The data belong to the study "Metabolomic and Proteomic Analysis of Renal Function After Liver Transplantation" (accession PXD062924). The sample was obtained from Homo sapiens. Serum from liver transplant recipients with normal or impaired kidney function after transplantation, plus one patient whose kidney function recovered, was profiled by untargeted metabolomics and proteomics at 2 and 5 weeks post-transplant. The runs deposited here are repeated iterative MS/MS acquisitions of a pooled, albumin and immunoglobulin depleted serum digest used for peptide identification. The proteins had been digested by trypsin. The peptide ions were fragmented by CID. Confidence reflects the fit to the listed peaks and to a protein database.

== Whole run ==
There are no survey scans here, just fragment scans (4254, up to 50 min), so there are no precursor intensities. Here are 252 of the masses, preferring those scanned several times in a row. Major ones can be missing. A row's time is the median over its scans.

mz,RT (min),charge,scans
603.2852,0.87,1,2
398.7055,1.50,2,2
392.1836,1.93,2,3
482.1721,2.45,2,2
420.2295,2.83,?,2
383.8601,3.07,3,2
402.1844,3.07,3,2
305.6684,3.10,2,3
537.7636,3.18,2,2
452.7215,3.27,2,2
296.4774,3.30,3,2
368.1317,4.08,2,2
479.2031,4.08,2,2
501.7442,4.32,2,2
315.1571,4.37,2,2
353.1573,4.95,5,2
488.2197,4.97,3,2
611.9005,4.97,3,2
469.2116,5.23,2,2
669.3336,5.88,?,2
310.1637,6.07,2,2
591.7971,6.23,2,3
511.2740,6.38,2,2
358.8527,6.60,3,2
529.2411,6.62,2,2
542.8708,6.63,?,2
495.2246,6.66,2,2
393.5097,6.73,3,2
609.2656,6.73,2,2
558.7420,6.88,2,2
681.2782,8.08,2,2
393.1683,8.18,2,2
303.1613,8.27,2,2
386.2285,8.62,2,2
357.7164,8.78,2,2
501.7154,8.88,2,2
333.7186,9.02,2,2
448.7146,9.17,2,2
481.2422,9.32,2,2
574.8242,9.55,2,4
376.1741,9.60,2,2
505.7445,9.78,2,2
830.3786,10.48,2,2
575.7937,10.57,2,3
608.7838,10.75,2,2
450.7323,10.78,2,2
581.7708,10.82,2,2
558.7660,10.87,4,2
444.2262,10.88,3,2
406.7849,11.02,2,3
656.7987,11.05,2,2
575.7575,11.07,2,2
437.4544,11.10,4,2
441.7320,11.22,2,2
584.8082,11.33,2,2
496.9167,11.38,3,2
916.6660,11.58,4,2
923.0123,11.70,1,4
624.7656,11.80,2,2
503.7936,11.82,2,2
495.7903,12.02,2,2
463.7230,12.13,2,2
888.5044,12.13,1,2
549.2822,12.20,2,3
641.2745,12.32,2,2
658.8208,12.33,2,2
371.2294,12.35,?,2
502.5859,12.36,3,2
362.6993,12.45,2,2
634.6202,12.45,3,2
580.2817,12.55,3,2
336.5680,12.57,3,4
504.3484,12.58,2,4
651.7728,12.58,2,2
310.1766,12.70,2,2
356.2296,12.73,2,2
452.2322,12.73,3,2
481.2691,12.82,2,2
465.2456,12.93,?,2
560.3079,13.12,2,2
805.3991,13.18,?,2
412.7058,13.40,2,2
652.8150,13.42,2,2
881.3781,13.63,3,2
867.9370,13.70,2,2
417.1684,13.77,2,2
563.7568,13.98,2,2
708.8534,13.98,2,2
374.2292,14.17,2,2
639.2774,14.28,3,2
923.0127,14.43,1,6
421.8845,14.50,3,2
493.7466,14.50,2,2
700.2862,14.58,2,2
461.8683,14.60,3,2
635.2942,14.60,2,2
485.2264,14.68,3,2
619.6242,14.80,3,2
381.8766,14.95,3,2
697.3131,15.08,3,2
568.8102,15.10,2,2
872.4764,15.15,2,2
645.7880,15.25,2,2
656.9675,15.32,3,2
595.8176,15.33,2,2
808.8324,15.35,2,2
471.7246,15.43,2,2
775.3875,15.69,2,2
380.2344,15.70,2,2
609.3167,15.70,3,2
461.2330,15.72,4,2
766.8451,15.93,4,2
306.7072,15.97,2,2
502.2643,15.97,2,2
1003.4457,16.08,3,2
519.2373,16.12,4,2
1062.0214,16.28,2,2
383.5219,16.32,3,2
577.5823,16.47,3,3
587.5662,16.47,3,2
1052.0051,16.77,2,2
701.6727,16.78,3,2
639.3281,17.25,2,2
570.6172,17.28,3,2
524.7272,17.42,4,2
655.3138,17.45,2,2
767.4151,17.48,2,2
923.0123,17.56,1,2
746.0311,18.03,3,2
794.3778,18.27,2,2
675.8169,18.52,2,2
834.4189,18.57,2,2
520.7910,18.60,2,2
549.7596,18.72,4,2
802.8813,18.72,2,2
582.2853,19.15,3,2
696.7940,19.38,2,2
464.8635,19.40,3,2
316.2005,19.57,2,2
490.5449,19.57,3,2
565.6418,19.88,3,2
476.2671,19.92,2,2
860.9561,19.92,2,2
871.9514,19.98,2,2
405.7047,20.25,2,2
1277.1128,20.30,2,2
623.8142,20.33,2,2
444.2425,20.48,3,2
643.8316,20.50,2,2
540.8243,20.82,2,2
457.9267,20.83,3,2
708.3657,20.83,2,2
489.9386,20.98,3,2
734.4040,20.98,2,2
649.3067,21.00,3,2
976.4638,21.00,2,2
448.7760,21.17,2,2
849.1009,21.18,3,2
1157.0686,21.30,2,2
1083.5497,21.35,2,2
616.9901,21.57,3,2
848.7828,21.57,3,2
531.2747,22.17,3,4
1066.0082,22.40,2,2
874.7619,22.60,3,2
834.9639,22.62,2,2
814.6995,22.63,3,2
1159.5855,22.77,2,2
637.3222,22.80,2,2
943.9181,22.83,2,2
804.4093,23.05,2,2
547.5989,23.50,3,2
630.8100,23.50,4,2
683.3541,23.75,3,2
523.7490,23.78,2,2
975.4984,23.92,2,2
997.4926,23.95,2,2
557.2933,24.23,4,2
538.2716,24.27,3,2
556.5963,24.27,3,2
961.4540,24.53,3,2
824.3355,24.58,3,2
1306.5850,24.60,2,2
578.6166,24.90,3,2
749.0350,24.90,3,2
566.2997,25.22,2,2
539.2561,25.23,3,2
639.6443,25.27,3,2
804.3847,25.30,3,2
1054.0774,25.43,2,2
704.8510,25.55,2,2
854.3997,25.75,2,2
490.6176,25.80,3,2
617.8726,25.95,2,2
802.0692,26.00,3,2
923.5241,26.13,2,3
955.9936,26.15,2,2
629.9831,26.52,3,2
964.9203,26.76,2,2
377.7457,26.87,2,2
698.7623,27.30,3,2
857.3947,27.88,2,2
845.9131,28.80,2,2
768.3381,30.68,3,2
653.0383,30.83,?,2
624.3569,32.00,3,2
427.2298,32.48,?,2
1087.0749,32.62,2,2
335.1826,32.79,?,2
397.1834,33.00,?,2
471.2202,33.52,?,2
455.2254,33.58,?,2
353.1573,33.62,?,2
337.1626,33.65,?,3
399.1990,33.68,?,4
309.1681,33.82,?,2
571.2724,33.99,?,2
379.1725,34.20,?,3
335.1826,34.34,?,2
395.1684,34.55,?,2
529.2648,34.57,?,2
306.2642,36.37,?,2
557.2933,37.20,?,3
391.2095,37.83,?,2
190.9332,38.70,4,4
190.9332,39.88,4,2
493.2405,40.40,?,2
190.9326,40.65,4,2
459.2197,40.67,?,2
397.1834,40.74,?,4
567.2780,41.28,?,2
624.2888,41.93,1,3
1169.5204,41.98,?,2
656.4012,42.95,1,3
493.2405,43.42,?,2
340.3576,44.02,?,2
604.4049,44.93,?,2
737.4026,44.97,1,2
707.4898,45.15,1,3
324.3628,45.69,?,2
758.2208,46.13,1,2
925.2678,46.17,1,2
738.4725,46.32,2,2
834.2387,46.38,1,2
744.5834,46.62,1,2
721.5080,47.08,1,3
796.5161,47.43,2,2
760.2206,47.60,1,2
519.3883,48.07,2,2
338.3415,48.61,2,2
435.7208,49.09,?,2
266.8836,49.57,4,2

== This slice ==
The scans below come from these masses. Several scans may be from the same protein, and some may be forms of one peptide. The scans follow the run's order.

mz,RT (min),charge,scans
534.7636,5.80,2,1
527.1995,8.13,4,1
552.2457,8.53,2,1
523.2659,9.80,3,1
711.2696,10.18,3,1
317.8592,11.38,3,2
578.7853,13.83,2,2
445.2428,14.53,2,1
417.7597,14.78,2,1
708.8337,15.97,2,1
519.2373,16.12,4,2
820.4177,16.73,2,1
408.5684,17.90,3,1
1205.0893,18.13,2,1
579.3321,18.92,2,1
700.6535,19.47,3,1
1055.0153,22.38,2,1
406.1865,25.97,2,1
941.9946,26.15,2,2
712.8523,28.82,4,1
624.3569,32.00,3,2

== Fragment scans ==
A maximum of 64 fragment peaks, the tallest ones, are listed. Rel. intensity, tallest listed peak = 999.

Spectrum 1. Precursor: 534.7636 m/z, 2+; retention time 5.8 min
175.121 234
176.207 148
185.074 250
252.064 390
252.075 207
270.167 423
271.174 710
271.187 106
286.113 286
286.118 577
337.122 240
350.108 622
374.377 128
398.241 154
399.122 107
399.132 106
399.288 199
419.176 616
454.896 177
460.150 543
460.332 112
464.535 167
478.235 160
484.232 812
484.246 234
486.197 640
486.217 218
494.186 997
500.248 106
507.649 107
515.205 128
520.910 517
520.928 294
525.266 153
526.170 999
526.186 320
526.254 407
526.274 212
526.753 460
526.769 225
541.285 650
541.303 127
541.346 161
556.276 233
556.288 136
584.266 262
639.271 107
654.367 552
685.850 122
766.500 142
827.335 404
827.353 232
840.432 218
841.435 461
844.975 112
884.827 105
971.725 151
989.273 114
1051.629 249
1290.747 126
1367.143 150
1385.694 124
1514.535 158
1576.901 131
Peak assignments:
175.121 → y1
286.113 → b3
526.254 → prec-NH3++
526.753 → prec-NH3++ isotope
541.285 → y4
654.367 → y5
840.432 → y7
Potential peptides:
1) NNGEITQHR [likely, 75%]
2) something unlisted [long shot, 25%]
Protein: C4b-binding protein alpha chain (C4BPA, P04003), if the peptide is right

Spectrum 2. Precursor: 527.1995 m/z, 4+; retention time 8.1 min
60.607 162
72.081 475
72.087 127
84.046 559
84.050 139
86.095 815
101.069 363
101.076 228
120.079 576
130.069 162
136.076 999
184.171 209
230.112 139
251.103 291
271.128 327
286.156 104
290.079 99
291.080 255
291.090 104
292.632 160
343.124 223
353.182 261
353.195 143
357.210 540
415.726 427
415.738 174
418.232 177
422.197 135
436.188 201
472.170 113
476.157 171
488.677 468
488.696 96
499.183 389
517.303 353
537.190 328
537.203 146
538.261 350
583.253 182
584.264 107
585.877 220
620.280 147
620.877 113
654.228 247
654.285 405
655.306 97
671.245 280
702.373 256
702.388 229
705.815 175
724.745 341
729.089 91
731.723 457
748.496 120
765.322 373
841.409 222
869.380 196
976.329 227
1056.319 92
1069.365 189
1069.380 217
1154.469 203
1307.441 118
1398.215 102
Peak assignments:
120.079 → immonium F
130.069 → y2-NH3++
136.076 → immonium Y
251.103 → b2
436.188 → y3
583.253 → y4
654.285 → y5
765.322 → y6-NH3
869.380 → y7
Potential peptides:
1) YSDASDC(cam)HGEDSQAFC(cam)EK [very likely, 90%]
Protein: Alpha-2-macroglobulin (A2M, P01023)

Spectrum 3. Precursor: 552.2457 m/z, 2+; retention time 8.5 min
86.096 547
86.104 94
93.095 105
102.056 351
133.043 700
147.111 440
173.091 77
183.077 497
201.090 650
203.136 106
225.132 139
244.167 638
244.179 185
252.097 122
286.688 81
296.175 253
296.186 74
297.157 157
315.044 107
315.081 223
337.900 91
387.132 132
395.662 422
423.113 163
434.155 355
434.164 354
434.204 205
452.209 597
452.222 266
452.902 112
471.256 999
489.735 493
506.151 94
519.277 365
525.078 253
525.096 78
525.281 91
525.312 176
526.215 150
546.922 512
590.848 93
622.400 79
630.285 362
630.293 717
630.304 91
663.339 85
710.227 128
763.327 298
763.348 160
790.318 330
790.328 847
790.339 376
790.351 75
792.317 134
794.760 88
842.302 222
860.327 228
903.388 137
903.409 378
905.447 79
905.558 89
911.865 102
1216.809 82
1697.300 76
Peak assignments:
86.096 → immonium L/I
102.056 → a1
133.043 → immonium C(cam)
147.111 → y1
173.091 → a2
183.077 → b2-H2O
201.090 → b2
244.167 → y2
387.132 → int. C(cam)PE
395.662 → y6++
434.155 → int. LC(cam)C(cam)
452.209 → y7++
630.293 → y5
790.318 → y6
842.302 → b7-H2O
860.327 → b7
903.409 → y7
Potential peptides:
1) EALC(cam)C(cam)PEPK [near certain, 98%]
Protein: C4b-binding protein alpha chain (C4BPA, P04003)

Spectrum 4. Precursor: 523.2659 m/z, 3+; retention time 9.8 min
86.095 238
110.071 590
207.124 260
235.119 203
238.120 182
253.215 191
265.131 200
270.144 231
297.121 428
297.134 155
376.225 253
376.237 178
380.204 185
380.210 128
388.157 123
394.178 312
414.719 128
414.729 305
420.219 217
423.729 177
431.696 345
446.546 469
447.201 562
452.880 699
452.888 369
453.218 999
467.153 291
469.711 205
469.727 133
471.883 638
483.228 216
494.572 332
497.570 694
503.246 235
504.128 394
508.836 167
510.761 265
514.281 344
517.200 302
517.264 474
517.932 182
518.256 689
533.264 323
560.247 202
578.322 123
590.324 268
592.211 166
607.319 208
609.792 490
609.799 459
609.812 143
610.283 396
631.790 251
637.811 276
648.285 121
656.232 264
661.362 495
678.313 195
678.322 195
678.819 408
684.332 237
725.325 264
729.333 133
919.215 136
Peak assignments:
86.095 → immonium L/I
110.071 → immonium H
420.219 → y7++
517.264 → prec-H2O+++
560.247 → y9++
578.322 → b5
609.792 → y10++
678.322 → y11++
Potential peptides:
1) LVHVEEPHTETVR + a sodium ion in place of a proton (+21.982 Da) (site open) [toss-up, 40%]
2) something unlisted [toss-up, 60%]
Protein: Alpha-2-macroglobulin (A2M, P01023), if the peptide is right

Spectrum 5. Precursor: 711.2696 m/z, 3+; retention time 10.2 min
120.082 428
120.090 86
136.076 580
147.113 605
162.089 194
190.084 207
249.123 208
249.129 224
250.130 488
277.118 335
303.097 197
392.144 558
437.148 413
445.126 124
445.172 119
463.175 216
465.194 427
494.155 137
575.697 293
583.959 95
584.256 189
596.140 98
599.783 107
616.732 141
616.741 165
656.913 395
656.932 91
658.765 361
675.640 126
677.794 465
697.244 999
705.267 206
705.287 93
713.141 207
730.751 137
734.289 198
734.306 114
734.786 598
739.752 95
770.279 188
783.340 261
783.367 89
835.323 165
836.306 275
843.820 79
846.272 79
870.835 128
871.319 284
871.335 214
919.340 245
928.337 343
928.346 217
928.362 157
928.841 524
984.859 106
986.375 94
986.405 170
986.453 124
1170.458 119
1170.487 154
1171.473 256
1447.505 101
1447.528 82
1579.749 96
Peak assignments:
120.082 → immonium F
136.076 → immonium Y
147.113 → y1
162.089 → a1
190.084 → b1
249.123 → a2
277.118 → b2
392.144 → b3
437.148 → int. FC(cam)E
445.172 → b4-H2O
463.175 → b4
705.267 → prec-H2O+++
730.751 → b13-H2O++
734.289 → y12++
739.752 → b13++
835.323 → y14++
870.835 → y15++
871.335 → y15++ isotope
919.340 → y16-H2O++
928.346 → y16++
928.841 → b16++
1170.487 → y10
Potential peptides:
1) (+26)-YSDASDC(cam)HGEDSQAFC(cam)EK [very likely, 85%]
2) something unlisted [long shot, 15%]
Protein: Alpha-2-macroglobulin (A2M, P01023)

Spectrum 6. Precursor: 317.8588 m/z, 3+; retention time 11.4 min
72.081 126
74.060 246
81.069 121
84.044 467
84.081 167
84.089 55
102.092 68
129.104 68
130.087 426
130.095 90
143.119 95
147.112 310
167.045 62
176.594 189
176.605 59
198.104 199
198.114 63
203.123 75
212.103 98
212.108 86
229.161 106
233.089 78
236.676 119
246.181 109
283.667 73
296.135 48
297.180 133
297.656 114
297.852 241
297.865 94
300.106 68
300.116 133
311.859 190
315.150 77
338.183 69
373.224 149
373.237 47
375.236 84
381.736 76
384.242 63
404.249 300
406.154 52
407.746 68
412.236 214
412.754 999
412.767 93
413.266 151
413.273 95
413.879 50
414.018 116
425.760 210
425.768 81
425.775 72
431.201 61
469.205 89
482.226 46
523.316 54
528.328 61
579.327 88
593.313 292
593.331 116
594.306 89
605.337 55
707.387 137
Peak assignments:
72.081 → immonium V
74.060 → y1++
84.081 → immonium K-NH3
129.104 → y1-H2O
130.087 → y1-NH3
147.112 → y1
212.103 → b4++
236.676 → y4++
246.181 → y2
296.135 → int. GTH
311.859 → prec-H2O+++
375.236 → y7-H2O++
384.242 → y7++
412.754 → y8++
593.313 → b6
Potential peptides:
1) (+26)-TGTHGLLVK [likely, 80%]
2) something unlisted [long shot, 20%]
Protein: Alpha-2-macroglobulin (A2M, P01023), if the peptide is right

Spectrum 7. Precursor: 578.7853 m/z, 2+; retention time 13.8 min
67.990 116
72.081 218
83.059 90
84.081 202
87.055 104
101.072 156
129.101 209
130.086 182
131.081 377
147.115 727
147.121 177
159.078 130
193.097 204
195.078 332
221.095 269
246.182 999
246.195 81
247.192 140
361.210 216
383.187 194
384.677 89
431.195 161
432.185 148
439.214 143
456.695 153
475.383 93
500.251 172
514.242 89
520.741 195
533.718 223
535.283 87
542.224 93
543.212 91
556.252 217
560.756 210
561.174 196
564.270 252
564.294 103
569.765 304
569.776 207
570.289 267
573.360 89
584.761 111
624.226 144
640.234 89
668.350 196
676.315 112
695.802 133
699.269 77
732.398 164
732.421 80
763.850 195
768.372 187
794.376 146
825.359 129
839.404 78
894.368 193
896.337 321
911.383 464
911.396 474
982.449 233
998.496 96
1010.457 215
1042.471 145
Peak assignments:
72.081 → immonium V
84.081 → immonium K-NH3
87.055 → immonium N
130.086 → y1-NH3
131.081 → a2
147.115 → y1
159.078 → b2
246.182 → y2
383.187 → y3
569.776 → prec-H2O++
894.368 → b9-NH3
911.396 → b9
998.496 → y9
1010.457 → b10
Potential peptides:
1) SASNMAIVDVK, carrying a sodium ion in place of a proton (+21.982 Da) at an undetermined site [long shot, 25%]
2) something unlisted [likely, 75%]
Protein: Alpha-2-macroglobulin (A2M, P01023), if the peptide is right

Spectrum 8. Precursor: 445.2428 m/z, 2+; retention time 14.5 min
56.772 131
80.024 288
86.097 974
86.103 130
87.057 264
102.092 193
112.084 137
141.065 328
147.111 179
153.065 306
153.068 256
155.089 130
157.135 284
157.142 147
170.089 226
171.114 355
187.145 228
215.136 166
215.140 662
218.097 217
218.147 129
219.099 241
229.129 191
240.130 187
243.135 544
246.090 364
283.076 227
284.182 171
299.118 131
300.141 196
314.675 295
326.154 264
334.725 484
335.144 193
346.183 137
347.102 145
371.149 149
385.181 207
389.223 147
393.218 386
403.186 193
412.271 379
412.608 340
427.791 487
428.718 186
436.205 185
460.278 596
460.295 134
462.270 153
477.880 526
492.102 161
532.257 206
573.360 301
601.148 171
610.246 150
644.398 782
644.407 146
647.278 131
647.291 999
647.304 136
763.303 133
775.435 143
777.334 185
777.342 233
Peak assignments:
86.097 → immonium L/I
87.057 → a1
147.111 → y1
218.097 → a2
246.090 → b2
299.118 → b3-H2O
460.278 → y4
573.360 → y5
644.398 → y6
775.435 → y7
Potential peptides:
1) NMAIVDVK [near certain, 98%]
Protein: Alpha-2-macroglobulin (A2M, P01023)

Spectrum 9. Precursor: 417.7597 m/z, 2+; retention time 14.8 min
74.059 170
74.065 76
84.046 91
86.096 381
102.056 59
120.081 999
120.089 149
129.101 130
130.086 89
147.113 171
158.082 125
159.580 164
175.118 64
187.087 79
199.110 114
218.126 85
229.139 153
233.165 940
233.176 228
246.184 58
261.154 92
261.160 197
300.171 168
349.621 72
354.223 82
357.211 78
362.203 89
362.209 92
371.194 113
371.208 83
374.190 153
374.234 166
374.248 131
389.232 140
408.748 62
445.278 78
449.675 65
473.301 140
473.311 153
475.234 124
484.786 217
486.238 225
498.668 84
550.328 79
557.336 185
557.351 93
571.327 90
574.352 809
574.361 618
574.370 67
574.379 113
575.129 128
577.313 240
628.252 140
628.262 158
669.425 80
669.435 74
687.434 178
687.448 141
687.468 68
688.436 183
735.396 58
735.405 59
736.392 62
Peak assignments:
74.059 → immonium T
86.096 → immonium L/I
120.081 → immonium F
129.101 → y1-H2O
130.086 → y1-NH3
147.113 → y1
233.165 → a2
246.184 → y2
261.160 → b2
357.211 → y3-NH3
362.209 → b3
374.234 → y3
408.748 → prec-H2O++
473.311 → y4
557.336 → y5-NH3
571.327 → b5-H2O
574.352 → y5
669.425 → y6-H2O
687.434 → y6
Potential peptides:
1) FLTVQVK [very likely, 90%]
Protein: Alpha-2-macroglobulin (A2M, P01023)

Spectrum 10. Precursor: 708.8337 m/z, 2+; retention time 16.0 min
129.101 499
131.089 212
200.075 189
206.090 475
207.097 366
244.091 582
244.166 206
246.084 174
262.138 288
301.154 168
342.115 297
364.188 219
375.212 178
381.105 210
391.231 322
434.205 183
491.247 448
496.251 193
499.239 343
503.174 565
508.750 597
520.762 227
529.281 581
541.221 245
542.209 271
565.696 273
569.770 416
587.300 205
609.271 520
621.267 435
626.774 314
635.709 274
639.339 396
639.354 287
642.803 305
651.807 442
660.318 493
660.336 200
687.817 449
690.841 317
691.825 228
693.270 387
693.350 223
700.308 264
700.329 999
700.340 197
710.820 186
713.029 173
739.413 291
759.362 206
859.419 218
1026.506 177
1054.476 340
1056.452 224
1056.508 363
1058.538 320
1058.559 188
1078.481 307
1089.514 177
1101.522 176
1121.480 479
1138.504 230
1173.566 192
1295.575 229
Peak assignments: nothing assigned
Potential peptides: no confident match

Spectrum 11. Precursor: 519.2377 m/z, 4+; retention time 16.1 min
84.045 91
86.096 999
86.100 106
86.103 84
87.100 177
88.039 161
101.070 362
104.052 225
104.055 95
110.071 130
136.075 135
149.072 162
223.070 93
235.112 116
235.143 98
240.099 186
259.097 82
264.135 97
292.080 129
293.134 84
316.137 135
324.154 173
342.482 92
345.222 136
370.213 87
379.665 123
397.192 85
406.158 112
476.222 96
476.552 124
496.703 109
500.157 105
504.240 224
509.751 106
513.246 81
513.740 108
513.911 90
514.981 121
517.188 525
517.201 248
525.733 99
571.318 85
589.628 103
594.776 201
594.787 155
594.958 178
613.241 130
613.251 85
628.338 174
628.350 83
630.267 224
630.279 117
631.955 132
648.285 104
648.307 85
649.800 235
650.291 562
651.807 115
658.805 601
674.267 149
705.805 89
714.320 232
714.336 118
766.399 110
Peak assignments:
84.045 → immonium E-H2O
86.096 → immonium L/I
87.100 → immonium L/I isotope
101.070 → immonium Q
104.052 → immonium M
110.071 → immonium H
136.075 → immonium Y
292.080 → b2
345.222 → y3
500.157 → b4-NH3
504.240 → y9-H2O++
513.246 → y9++
514.981 → prec-NH3++++
517.188 → b4
571.318 → y5
594.776 → y10++
594.958 → y15+++
613.251 → b5-NH3
628.338 → y6
630.279 → b5
648.307 → y16+++
649.800 → y11-H2O++
650.291 → y11-NH3++
658.805 → y11++
714.320 → y12-NH3++
Potential peptides:
1) MC(cam)PQLQQYEMHGPEGLR [near certain, 99%]
Protein: Alpha-2-macroglobulin (A2M, P01023)

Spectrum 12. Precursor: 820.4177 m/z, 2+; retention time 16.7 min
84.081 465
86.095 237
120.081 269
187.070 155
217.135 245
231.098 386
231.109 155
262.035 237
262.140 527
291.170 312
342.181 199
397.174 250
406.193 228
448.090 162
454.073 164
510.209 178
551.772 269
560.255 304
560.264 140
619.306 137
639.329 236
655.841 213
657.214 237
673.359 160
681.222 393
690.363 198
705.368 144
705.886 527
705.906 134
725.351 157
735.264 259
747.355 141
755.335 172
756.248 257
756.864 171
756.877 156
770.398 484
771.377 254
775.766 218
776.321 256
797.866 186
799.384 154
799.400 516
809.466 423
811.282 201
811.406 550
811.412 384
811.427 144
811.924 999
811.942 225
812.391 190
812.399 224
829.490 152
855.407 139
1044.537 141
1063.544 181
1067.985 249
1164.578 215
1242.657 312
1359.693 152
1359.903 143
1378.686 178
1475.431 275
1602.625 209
Peak assignments: nothing assigned
Potential peptides: none found

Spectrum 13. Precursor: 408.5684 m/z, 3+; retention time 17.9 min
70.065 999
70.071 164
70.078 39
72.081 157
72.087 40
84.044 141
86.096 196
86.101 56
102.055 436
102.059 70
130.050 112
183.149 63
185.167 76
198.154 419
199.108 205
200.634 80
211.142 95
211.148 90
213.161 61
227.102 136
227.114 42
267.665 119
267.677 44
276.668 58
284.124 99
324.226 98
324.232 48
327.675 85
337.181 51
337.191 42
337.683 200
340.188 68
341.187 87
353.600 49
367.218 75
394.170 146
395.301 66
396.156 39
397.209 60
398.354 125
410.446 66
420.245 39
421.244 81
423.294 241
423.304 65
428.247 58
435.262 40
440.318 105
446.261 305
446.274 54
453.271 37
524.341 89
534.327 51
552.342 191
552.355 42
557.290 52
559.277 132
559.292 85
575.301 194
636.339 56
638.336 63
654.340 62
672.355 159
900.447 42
Peak assignments:
70.065 → immonium P
72.081 → immonium V
84.044 → immonium E-H2O
86.096 → immonium L/I
102.055 → immonium E
183.149 → a2
211.142 → b2
284.124 → int. PEG
324.226 → b3
327.675 → y6-H2O++
395.301 → a4
397.209 → int. PEGL
423.294 → b4
428.247 → y4-H2O
446.261 → y4
524.341 → a5
534.327 → b5-H2O
552.342 → b5
557.290 → y5-H2O
575.301 → y5
654.340 → y6-H2O
672.355 → y6
Potential peptides:
1) PLLVEPEGLEK [near certain, 99%]
Protein: Alpha-2-macroglobulin (A2M, P01023)

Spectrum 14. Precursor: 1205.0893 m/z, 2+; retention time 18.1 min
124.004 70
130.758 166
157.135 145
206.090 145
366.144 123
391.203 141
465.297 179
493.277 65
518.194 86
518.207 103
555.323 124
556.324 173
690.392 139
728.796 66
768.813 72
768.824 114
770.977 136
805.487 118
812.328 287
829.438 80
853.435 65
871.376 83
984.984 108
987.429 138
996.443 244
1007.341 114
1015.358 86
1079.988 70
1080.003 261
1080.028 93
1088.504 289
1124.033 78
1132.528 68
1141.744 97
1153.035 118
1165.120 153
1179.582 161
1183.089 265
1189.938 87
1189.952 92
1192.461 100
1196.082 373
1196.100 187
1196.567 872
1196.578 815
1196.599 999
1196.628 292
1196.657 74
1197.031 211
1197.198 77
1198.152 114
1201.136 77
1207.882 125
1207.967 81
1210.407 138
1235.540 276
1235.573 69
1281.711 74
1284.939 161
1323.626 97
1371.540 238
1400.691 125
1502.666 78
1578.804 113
Peak assignments:
555.323 → y5
987.429 → b10-H2O
996.443 → b19++
1080.003 → b21-NH3++
1088.504 → b21++
1132.528 → y22-NH3++
1196.082 → prec-H2O++
1196.578 → prec-NH3++
1371.540 → b13
1578.804 → y15
Potential peptides:
1) QQNAQGGFSSTQDTVVALHALSK + a sodium ion in place of a proton (+21.982 Da) (site open) [long shot, 25%]
2) something unlisted [likely, 75%]
Protein: Alpha-2-macroglobulin (A2M, P01023), if the peptide is right

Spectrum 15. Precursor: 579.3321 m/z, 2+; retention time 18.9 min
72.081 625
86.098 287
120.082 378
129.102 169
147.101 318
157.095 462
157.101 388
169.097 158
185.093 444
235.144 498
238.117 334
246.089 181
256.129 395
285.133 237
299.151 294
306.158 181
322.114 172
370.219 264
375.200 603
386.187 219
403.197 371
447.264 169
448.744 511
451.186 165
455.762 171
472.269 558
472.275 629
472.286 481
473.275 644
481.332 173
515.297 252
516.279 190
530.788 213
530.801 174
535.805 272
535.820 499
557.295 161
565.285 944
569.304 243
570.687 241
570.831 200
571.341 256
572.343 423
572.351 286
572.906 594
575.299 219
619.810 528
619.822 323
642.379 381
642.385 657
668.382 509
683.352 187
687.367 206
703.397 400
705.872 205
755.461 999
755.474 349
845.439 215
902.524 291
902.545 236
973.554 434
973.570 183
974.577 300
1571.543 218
Peak assignments:
72.081 → immonium V
86.098 → immonium L/I
120.082 → immonium F
129.102 → y1-H2O
157.095 → a2
185.093 → b2
238.117 → b3-H2O
256.129 → b3
375.200 → a4
403.197 → b4
472.275 → y4
516.279 → b5
535.820 → y10++
569.304 → b6-H2O
571.341 → y5
642.379 → y6
668.382 → b7-H2O
755.461 → y7
902.545 → y8
973.570 → y9
Potential peptides:
1) SPAFLAVPVEK [near certain, 99%]
Protein: Alpha-2-macroglobulin (A2M, P01023)

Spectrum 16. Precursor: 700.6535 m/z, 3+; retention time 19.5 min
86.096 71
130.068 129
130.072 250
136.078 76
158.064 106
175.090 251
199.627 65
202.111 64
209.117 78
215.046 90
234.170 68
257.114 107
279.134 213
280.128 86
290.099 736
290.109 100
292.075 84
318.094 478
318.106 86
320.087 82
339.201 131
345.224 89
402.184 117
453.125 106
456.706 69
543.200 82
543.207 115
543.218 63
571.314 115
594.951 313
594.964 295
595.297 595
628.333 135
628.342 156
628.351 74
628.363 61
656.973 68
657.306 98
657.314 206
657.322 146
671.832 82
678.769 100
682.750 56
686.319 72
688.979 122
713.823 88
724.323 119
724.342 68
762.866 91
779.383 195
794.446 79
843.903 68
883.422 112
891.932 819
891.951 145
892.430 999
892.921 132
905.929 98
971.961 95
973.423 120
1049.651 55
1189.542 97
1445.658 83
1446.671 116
Peak assignments:
86.096 → immonium L/I
130.068 → a1
136.078 → immonium Y
158.064 → b1
290.099 → a2
318.094 → b2
339.201 → int. PQL
345.224 → y3
543.207 → b4
571.314 → y5
628.342 → y6
713.823 → y12-H2O++
779.383 → y13++
883.422 → y15-NH3++
891.932 → y15++
892.430 → y15++ isotope
971.961 → y16++
Potential peptides:
1) (+26)-MC(cam)PQLQQYEMHGPEGLR [toss-up, 40%]
2) something unlisted [toss-up, 60%]
Protein: Alpha-2-macroglobulin (A2M, P01023), if the peptide is right

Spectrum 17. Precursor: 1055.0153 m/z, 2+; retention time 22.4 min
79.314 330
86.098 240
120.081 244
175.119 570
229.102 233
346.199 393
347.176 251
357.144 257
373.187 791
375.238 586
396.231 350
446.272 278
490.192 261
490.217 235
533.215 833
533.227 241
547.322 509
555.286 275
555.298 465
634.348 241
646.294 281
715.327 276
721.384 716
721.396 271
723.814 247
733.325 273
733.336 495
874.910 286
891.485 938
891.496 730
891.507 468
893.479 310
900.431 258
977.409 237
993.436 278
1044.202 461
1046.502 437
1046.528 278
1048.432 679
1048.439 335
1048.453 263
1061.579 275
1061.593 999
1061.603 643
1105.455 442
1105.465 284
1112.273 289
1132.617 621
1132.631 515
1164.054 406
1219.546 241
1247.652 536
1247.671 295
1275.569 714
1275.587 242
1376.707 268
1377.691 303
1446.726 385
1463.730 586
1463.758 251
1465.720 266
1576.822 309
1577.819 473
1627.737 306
Peak assignments:
86.098 → immonium L/I
120.081 → immonium F
175.119 → y1
373.187 → b4
375.238 → y3
446.272 → y4
533.215 → b5
547.322 → y5
634.348 → y6
646.294 → b6
715.327 → b7-H2O
721.384 → y7
733.336 → b7
891.485 → y9
977.409 → b9
1046.502 → prec-NH3++
1048.439 → b10
1061.593 → y11
1105.465 → b11
1132.631 → y12
1247.652 → y13
1275.569 → b13
1376.707 → y14
1446.726 → y15-NH3
1463.730 → y15
1576.822 → y16
1577.819 → y16 isotope
Potential peptides:
1) (+26)-AGAFC(cam)LSEDAGLGISSTASLR [likely, 65%]
2) something unlisted [long shot, 35%]
Protein: Alpha-2-macroglobulin (A2M, P01023) (or a close relative), if the peptide is right

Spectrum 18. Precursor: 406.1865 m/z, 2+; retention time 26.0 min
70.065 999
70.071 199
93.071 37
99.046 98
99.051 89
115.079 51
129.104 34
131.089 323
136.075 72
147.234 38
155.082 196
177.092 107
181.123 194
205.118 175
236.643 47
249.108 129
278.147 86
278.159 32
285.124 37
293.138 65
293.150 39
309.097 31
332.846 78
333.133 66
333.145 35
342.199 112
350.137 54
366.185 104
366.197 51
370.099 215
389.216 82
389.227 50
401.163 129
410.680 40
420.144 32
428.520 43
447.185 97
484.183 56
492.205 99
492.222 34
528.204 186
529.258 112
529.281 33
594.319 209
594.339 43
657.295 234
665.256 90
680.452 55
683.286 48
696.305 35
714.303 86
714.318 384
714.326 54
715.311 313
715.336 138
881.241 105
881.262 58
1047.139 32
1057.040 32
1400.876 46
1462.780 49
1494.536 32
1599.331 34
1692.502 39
Peak assignments:
70.065 → immonium P
129.104 → y1-H2O
136.075 → immonium Y
155.082 → b2
278.159 → y2
350.137 → int. GEY
447.185 → b4
657.295 → y5
665.256 → b6
696.305 → y6-H2O
714.318 → y6
Potential peptides:
1) PGEYSMK [very likely, 95%]
Protein: Alpha-2-macroglobulin (A2M, P01023)

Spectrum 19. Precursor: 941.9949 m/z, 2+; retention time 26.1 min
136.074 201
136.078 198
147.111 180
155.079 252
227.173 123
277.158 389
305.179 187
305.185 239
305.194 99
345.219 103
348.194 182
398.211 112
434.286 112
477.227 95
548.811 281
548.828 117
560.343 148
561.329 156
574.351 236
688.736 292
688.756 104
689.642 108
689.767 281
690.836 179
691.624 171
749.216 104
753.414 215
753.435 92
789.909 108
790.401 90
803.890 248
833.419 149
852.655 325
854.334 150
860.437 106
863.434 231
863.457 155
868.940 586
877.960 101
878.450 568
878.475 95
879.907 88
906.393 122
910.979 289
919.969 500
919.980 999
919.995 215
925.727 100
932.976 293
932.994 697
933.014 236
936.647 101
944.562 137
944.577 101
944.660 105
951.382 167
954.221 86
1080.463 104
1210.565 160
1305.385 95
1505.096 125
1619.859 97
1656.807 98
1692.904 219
Peak assignments:
136.078 → immonium Y
147.111 → y1
227.173 → b2
305.179 → y3
477.227 → y5
574.351 → b5
690.836 → y14++
932.994 → prec-H2O++
1080.463 → y11-NH3
1210.565 → y12
1656.807 → y16
Potential peptides:
1) LLIYAVLPTGDVIGDSAK and a calcium ion in place of two protons (+37.947 Da), position not fixed by the fragments [toss-up, 40%]
2) something unlisted [toss-up, 60%]
Protein: Alpha-2-macroglobulin (A2M, P01023), if the peptide is right

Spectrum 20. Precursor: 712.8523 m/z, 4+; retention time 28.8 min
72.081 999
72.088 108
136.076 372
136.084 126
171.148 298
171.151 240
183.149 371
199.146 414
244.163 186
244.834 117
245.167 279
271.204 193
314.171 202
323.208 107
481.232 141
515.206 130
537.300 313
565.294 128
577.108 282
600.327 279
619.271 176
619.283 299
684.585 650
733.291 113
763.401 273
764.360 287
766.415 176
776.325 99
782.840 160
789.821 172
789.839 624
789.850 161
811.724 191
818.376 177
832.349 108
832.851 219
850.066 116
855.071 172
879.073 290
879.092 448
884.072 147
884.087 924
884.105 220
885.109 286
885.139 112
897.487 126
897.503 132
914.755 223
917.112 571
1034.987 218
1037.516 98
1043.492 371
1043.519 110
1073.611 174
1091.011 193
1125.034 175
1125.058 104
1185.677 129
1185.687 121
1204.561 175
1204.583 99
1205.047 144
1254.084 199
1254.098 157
Peak assignments: nothing assigned
Potential peptides: no confident match

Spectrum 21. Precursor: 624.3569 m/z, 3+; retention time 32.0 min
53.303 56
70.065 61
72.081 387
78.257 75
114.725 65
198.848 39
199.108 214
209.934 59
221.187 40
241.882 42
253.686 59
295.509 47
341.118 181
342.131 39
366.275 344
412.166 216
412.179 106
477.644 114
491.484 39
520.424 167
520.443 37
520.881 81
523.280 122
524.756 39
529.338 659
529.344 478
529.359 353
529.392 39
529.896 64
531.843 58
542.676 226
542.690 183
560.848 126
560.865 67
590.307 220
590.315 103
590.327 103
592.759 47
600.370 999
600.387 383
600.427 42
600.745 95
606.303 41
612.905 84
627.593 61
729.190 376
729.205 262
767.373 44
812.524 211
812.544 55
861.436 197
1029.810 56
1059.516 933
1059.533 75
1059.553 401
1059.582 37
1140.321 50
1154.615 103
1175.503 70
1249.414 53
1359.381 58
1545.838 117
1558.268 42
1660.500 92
Peak assignments:
70.065 → immonium P
72.081 → immonium V
366.275 → b3
529.338 → b4
590.315 → y6
600.370 → b5
812.524 → b7
861.436 → y9
1059.533 → y11
1154.615 → y12-H2O
Potential peptides:
1) (+26)-LLIYAVLPTGDVIGDSAK [long shot, 35%]
2) something unlisted [likely, 65%]
Protein: Alpha-2-macroglobulin (A2M, P01023), if the peptide is right

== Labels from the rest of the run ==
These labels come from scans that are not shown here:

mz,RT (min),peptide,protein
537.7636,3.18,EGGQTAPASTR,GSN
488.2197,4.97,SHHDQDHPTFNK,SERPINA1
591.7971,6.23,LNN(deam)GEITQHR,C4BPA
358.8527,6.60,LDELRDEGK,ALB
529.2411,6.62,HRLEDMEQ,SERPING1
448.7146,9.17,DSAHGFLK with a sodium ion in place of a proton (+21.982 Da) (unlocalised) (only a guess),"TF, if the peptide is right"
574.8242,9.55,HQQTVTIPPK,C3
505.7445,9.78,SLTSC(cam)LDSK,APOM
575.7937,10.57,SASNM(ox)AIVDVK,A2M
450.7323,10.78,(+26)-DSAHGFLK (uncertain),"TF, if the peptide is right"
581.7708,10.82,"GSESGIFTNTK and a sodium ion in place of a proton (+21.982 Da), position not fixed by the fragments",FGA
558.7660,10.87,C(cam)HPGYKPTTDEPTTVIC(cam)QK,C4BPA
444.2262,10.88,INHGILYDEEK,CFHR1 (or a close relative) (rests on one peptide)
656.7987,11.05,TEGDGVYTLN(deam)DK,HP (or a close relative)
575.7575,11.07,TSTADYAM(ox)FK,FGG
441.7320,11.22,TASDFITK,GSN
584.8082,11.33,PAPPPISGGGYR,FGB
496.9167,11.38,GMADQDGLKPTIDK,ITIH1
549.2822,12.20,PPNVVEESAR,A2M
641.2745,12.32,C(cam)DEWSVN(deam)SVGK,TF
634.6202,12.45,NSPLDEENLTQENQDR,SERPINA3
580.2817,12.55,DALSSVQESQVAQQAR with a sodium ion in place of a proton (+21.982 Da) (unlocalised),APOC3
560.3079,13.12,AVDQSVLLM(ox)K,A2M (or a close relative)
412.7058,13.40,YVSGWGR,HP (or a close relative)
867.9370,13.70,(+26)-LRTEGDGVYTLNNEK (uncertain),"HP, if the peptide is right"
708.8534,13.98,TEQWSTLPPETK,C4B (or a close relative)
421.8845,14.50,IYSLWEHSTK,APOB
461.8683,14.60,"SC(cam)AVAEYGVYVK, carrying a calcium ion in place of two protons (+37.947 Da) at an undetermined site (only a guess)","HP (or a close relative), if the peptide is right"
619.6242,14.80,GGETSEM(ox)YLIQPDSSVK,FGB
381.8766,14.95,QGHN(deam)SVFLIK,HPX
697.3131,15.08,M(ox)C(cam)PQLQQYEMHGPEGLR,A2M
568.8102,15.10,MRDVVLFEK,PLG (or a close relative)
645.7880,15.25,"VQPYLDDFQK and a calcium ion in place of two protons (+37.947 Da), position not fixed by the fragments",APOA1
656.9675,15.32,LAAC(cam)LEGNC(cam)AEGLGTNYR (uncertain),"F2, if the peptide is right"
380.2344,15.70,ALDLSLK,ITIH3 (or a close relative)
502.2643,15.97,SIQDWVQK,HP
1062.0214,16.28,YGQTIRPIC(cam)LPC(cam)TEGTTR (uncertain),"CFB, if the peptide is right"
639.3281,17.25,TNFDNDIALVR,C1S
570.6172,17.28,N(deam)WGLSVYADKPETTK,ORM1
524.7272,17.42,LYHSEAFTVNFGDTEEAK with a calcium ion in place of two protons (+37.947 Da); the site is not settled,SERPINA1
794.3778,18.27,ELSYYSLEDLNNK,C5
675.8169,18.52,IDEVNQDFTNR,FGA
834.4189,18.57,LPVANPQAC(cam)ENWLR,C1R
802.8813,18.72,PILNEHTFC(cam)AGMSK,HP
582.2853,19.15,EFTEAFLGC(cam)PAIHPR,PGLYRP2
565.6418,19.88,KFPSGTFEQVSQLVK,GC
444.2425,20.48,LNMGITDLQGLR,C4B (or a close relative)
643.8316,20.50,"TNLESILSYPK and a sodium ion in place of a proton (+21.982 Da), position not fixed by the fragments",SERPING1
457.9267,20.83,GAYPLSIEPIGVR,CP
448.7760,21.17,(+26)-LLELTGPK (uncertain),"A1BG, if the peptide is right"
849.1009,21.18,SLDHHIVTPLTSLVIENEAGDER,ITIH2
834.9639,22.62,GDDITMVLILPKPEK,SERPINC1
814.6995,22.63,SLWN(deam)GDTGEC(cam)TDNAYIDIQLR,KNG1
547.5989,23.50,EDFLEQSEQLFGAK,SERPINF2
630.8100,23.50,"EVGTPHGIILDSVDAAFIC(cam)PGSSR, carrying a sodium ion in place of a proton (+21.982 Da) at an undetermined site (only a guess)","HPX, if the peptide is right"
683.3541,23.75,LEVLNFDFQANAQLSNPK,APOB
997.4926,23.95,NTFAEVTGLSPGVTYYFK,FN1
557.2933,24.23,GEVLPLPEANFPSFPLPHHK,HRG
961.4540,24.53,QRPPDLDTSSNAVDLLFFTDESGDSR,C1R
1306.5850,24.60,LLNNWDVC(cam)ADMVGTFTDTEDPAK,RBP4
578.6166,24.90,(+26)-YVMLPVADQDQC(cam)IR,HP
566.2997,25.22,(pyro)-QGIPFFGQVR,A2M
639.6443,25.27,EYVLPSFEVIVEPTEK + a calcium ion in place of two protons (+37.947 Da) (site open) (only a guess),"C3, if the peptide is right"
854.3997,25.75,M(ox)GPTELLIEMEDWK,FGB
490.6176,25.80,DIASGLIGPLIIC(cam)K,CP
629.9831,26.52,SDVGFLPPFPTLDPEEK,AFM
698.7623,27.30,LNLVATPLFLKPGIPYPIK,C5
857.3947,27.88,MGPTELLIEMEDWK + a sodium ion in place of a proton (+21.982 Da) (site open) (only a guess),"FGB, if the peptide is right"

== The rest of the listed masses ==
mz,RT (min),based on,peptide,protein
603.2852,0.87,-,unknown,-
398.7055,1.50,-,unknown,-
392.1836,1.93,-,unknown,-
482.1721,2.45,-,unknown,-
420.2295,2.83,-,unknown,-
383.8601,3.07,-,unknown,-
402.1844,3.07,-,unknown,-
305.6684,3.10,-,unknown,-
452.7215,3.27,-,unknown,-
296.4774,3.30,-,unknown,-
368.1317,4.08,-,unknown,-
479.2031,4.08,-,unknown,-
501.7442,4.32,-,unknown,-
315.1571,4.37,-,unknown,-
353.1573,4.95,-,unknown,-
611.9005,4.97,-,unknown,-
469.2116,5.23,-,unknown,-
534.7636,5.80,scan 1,NNGEITQHR (uncertain),"C4BPA, if the peptide is right"
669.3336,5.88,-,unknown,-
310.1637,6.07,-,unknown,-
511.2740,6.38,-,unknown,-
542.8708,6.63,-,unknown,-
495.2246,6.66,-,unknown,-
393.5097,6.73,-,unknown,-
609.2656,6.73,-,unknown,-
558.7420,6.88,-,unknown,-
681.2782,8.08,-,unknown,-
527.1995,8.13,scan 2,YSDASDC(cam)HGEDSQAFC(cam)EK,A2M
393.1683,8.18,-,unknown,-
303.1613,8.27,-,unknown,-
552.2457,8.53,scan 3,EALC(cam)C(cam)PEPK,C4BPA
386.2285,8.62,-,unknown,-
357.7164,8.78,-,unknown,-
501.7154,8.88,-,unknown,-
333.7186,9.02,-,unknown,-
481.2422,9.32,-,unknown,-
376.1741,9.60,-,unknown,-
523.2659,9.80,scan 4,"LVHVEEPHTETVR, carrying a sodium ion in place of a proton (+21.982 Da) at an undetermined site (only a guess)","A2M, if the peptide is right"
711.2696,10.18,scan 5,(+26)-YSDASDC(cam)HGEDSQAFC(cam)EK,A2M
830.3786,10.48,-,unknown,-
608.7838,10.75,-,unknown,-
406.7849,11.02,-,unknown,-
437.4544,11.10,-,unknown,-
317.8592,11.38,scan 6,(+26)-TGTHGLLVK (uncertain),"A2M, if the peptide is right"
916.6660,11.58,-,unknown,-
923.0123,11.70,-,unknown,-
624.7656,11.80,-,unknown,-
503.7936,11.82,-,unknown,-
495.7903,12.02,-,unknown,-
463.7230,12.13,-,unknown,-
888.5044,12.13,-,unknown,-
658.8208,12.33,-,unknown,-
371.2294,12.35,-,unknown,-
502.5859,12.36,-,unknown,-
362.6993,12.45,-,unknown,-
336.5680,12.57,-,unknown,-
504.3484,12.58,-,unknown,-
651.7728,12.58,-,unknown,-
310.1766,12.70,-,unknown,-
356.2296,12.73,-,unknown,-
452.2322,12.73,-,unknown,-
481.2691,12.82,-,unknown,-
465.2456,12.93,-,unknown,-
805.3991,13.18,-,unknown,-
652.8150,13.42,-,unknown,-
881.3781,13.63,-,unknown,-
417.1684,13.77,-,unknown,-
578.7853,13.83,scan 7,SASNMAIVDVK with a sodium ion in place of a proton (+21.982 Da); the site is not settled (only a guess),"A2M, if the peptide is right"
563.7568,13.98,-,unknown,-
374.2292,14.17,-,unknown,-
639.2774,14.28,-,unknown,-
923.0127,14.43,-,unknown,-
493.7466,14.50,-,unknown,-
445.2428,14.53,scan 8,NMAIVDVK,A2M
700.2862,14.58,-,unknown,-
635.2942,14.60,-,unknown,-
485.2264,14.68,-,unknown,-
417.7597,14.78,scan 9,FLTVQVK,A2M
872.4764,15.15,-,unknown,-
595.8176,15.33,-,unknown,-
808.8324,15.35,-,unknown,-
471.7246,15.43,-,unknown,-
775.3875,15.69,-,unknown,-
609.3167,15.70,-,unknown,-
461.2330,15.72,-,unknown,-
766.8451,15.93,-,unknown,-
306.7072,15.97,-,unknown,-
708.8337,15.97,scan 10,unknown,-
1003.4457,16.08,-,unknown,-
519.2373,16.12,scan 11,MC(cam)PQLQQYEMHGPEGLR,A2M
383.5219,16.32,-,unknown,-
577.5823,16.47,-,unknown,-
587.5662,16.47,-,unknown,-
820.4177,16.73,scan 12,unknown,-
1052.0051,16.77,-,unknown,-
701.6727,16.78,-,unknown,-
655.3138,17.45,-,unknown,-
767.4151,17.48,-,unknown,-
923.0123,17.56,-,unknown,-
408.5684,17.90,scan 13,PLLVEPEGLEK,A2M
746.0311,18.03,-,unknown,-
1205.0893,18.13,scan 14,"QQNAQGGFSSTQDTVVALHALSK and a sodium ion in place of a proton (+21.982 Da), position not fixed by the fragments (only a guess)","A2M, if the peptide is right"
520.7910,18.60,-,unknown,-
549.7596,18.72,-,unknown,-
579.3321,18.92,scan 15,SPAFLAVPVEK,A2M
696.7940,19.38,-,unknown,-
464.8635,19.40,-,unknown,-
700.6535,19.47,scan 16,(+26)-MC(cam)PQLQQYEMHGPEGLR (only a guess),"A2M, if the peptide is right"
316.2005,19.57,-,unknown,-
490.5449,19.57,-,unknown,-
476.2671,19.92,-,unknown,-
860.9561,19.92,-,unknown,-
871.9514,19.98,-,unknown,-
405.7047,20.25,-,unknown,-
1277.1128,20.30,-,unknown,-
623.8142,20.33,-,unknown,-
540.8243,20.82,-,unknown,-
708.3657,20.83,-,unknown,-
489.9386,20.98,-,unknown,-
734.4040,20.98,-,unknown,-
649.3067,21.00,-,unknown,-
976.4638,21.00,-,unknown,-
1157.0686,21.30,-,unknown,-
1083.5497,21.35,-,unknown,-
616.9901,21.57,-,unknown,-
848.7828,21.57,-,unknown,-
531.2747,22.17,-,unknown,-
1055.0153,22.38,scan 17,(+26)-AGAFC(cam)LSEDAGLGISSTASLR (uncertain),"A2M (or a close relative), if the peptide is right"
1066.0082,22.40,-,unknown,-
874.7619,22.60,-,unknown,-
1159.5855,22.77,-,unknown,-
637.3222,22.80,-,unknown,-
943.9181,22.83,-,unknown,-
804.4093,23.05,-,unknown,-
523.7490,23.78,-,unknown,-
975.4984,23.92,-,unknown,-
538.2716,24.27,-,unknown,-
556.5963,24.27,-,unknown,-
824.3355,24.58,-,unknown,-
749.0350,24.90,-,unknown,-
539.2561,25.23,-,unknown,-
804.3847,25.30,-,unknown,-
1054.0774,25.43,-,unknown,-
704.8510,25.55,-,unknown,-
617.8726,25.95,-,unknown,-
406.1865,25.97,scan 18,PGEYSMK,A2M
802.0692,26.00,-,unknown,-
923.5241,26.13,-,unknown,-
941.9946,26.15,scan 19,"LLIYAVLPTGDVIGDSAK and a calcium ion in place of two protons (+37.947 Da), position not fixed by the fragments (only a guess)","A2M, if the peptide is right"
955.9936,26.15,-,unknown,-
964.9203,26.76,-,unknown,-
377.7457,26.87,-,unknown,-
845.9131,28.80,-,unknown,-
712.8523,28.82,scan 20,unknown,-
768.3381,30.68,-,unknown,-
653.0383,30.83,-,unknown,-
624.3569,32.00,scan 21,(+26)-LLIYAVLPTGDVIGDSAK (only a guess),"A2M, if the peptide is right"
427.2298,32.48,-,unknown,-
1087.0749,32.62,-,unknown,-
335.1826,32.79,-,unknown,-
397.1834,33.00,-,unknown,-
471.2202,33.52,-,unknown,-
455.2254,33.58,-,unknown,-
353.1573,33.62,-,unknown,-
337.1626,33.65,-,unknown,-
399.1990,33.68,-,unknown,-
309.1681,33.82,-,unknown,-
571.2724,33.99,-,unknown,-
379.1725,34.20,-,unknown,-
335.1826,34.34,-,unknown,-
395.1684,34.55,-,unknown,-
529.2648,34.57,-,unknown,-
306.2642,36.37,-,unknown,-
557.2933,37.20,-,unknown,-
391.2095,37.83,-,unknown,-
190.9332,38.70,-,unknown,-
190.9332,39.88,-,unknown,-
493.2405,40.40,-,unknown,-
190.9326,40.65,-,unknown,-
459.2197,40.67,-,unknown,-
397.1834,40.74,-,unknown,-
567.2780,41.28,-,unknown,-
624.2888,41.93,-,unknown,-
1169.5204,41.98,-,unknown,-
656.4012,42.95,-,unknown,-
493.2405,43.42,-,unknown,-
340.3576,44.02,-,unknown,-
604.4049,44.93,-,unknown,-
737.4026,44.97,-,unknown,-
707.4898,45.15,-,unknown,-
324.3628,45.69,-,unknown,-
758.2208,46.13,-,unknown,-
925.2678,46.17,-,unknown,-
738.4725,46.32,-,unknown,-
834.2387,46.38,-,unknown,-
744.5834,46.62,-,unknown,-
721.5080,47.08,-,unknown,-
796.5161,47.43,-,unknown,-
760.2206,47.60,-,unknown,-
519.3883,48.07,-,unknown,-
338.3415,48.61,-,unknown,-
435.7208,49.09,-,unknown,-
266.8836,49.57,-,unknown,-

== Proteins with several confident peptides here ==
- Scans 2, 5, 8, 9, 11, 13, 15 and 18: 7 peptides of Alpha-2-macroglobulin (A2M, P01023). These scans cover residues 102-108, 272-289, 688-704, 831-841, 902-912, 1309-1315 and 1377-1384 of its 1474 residues. Scans 4, 6, 7, 14, 16, 17, 19 and 21 may belong here too.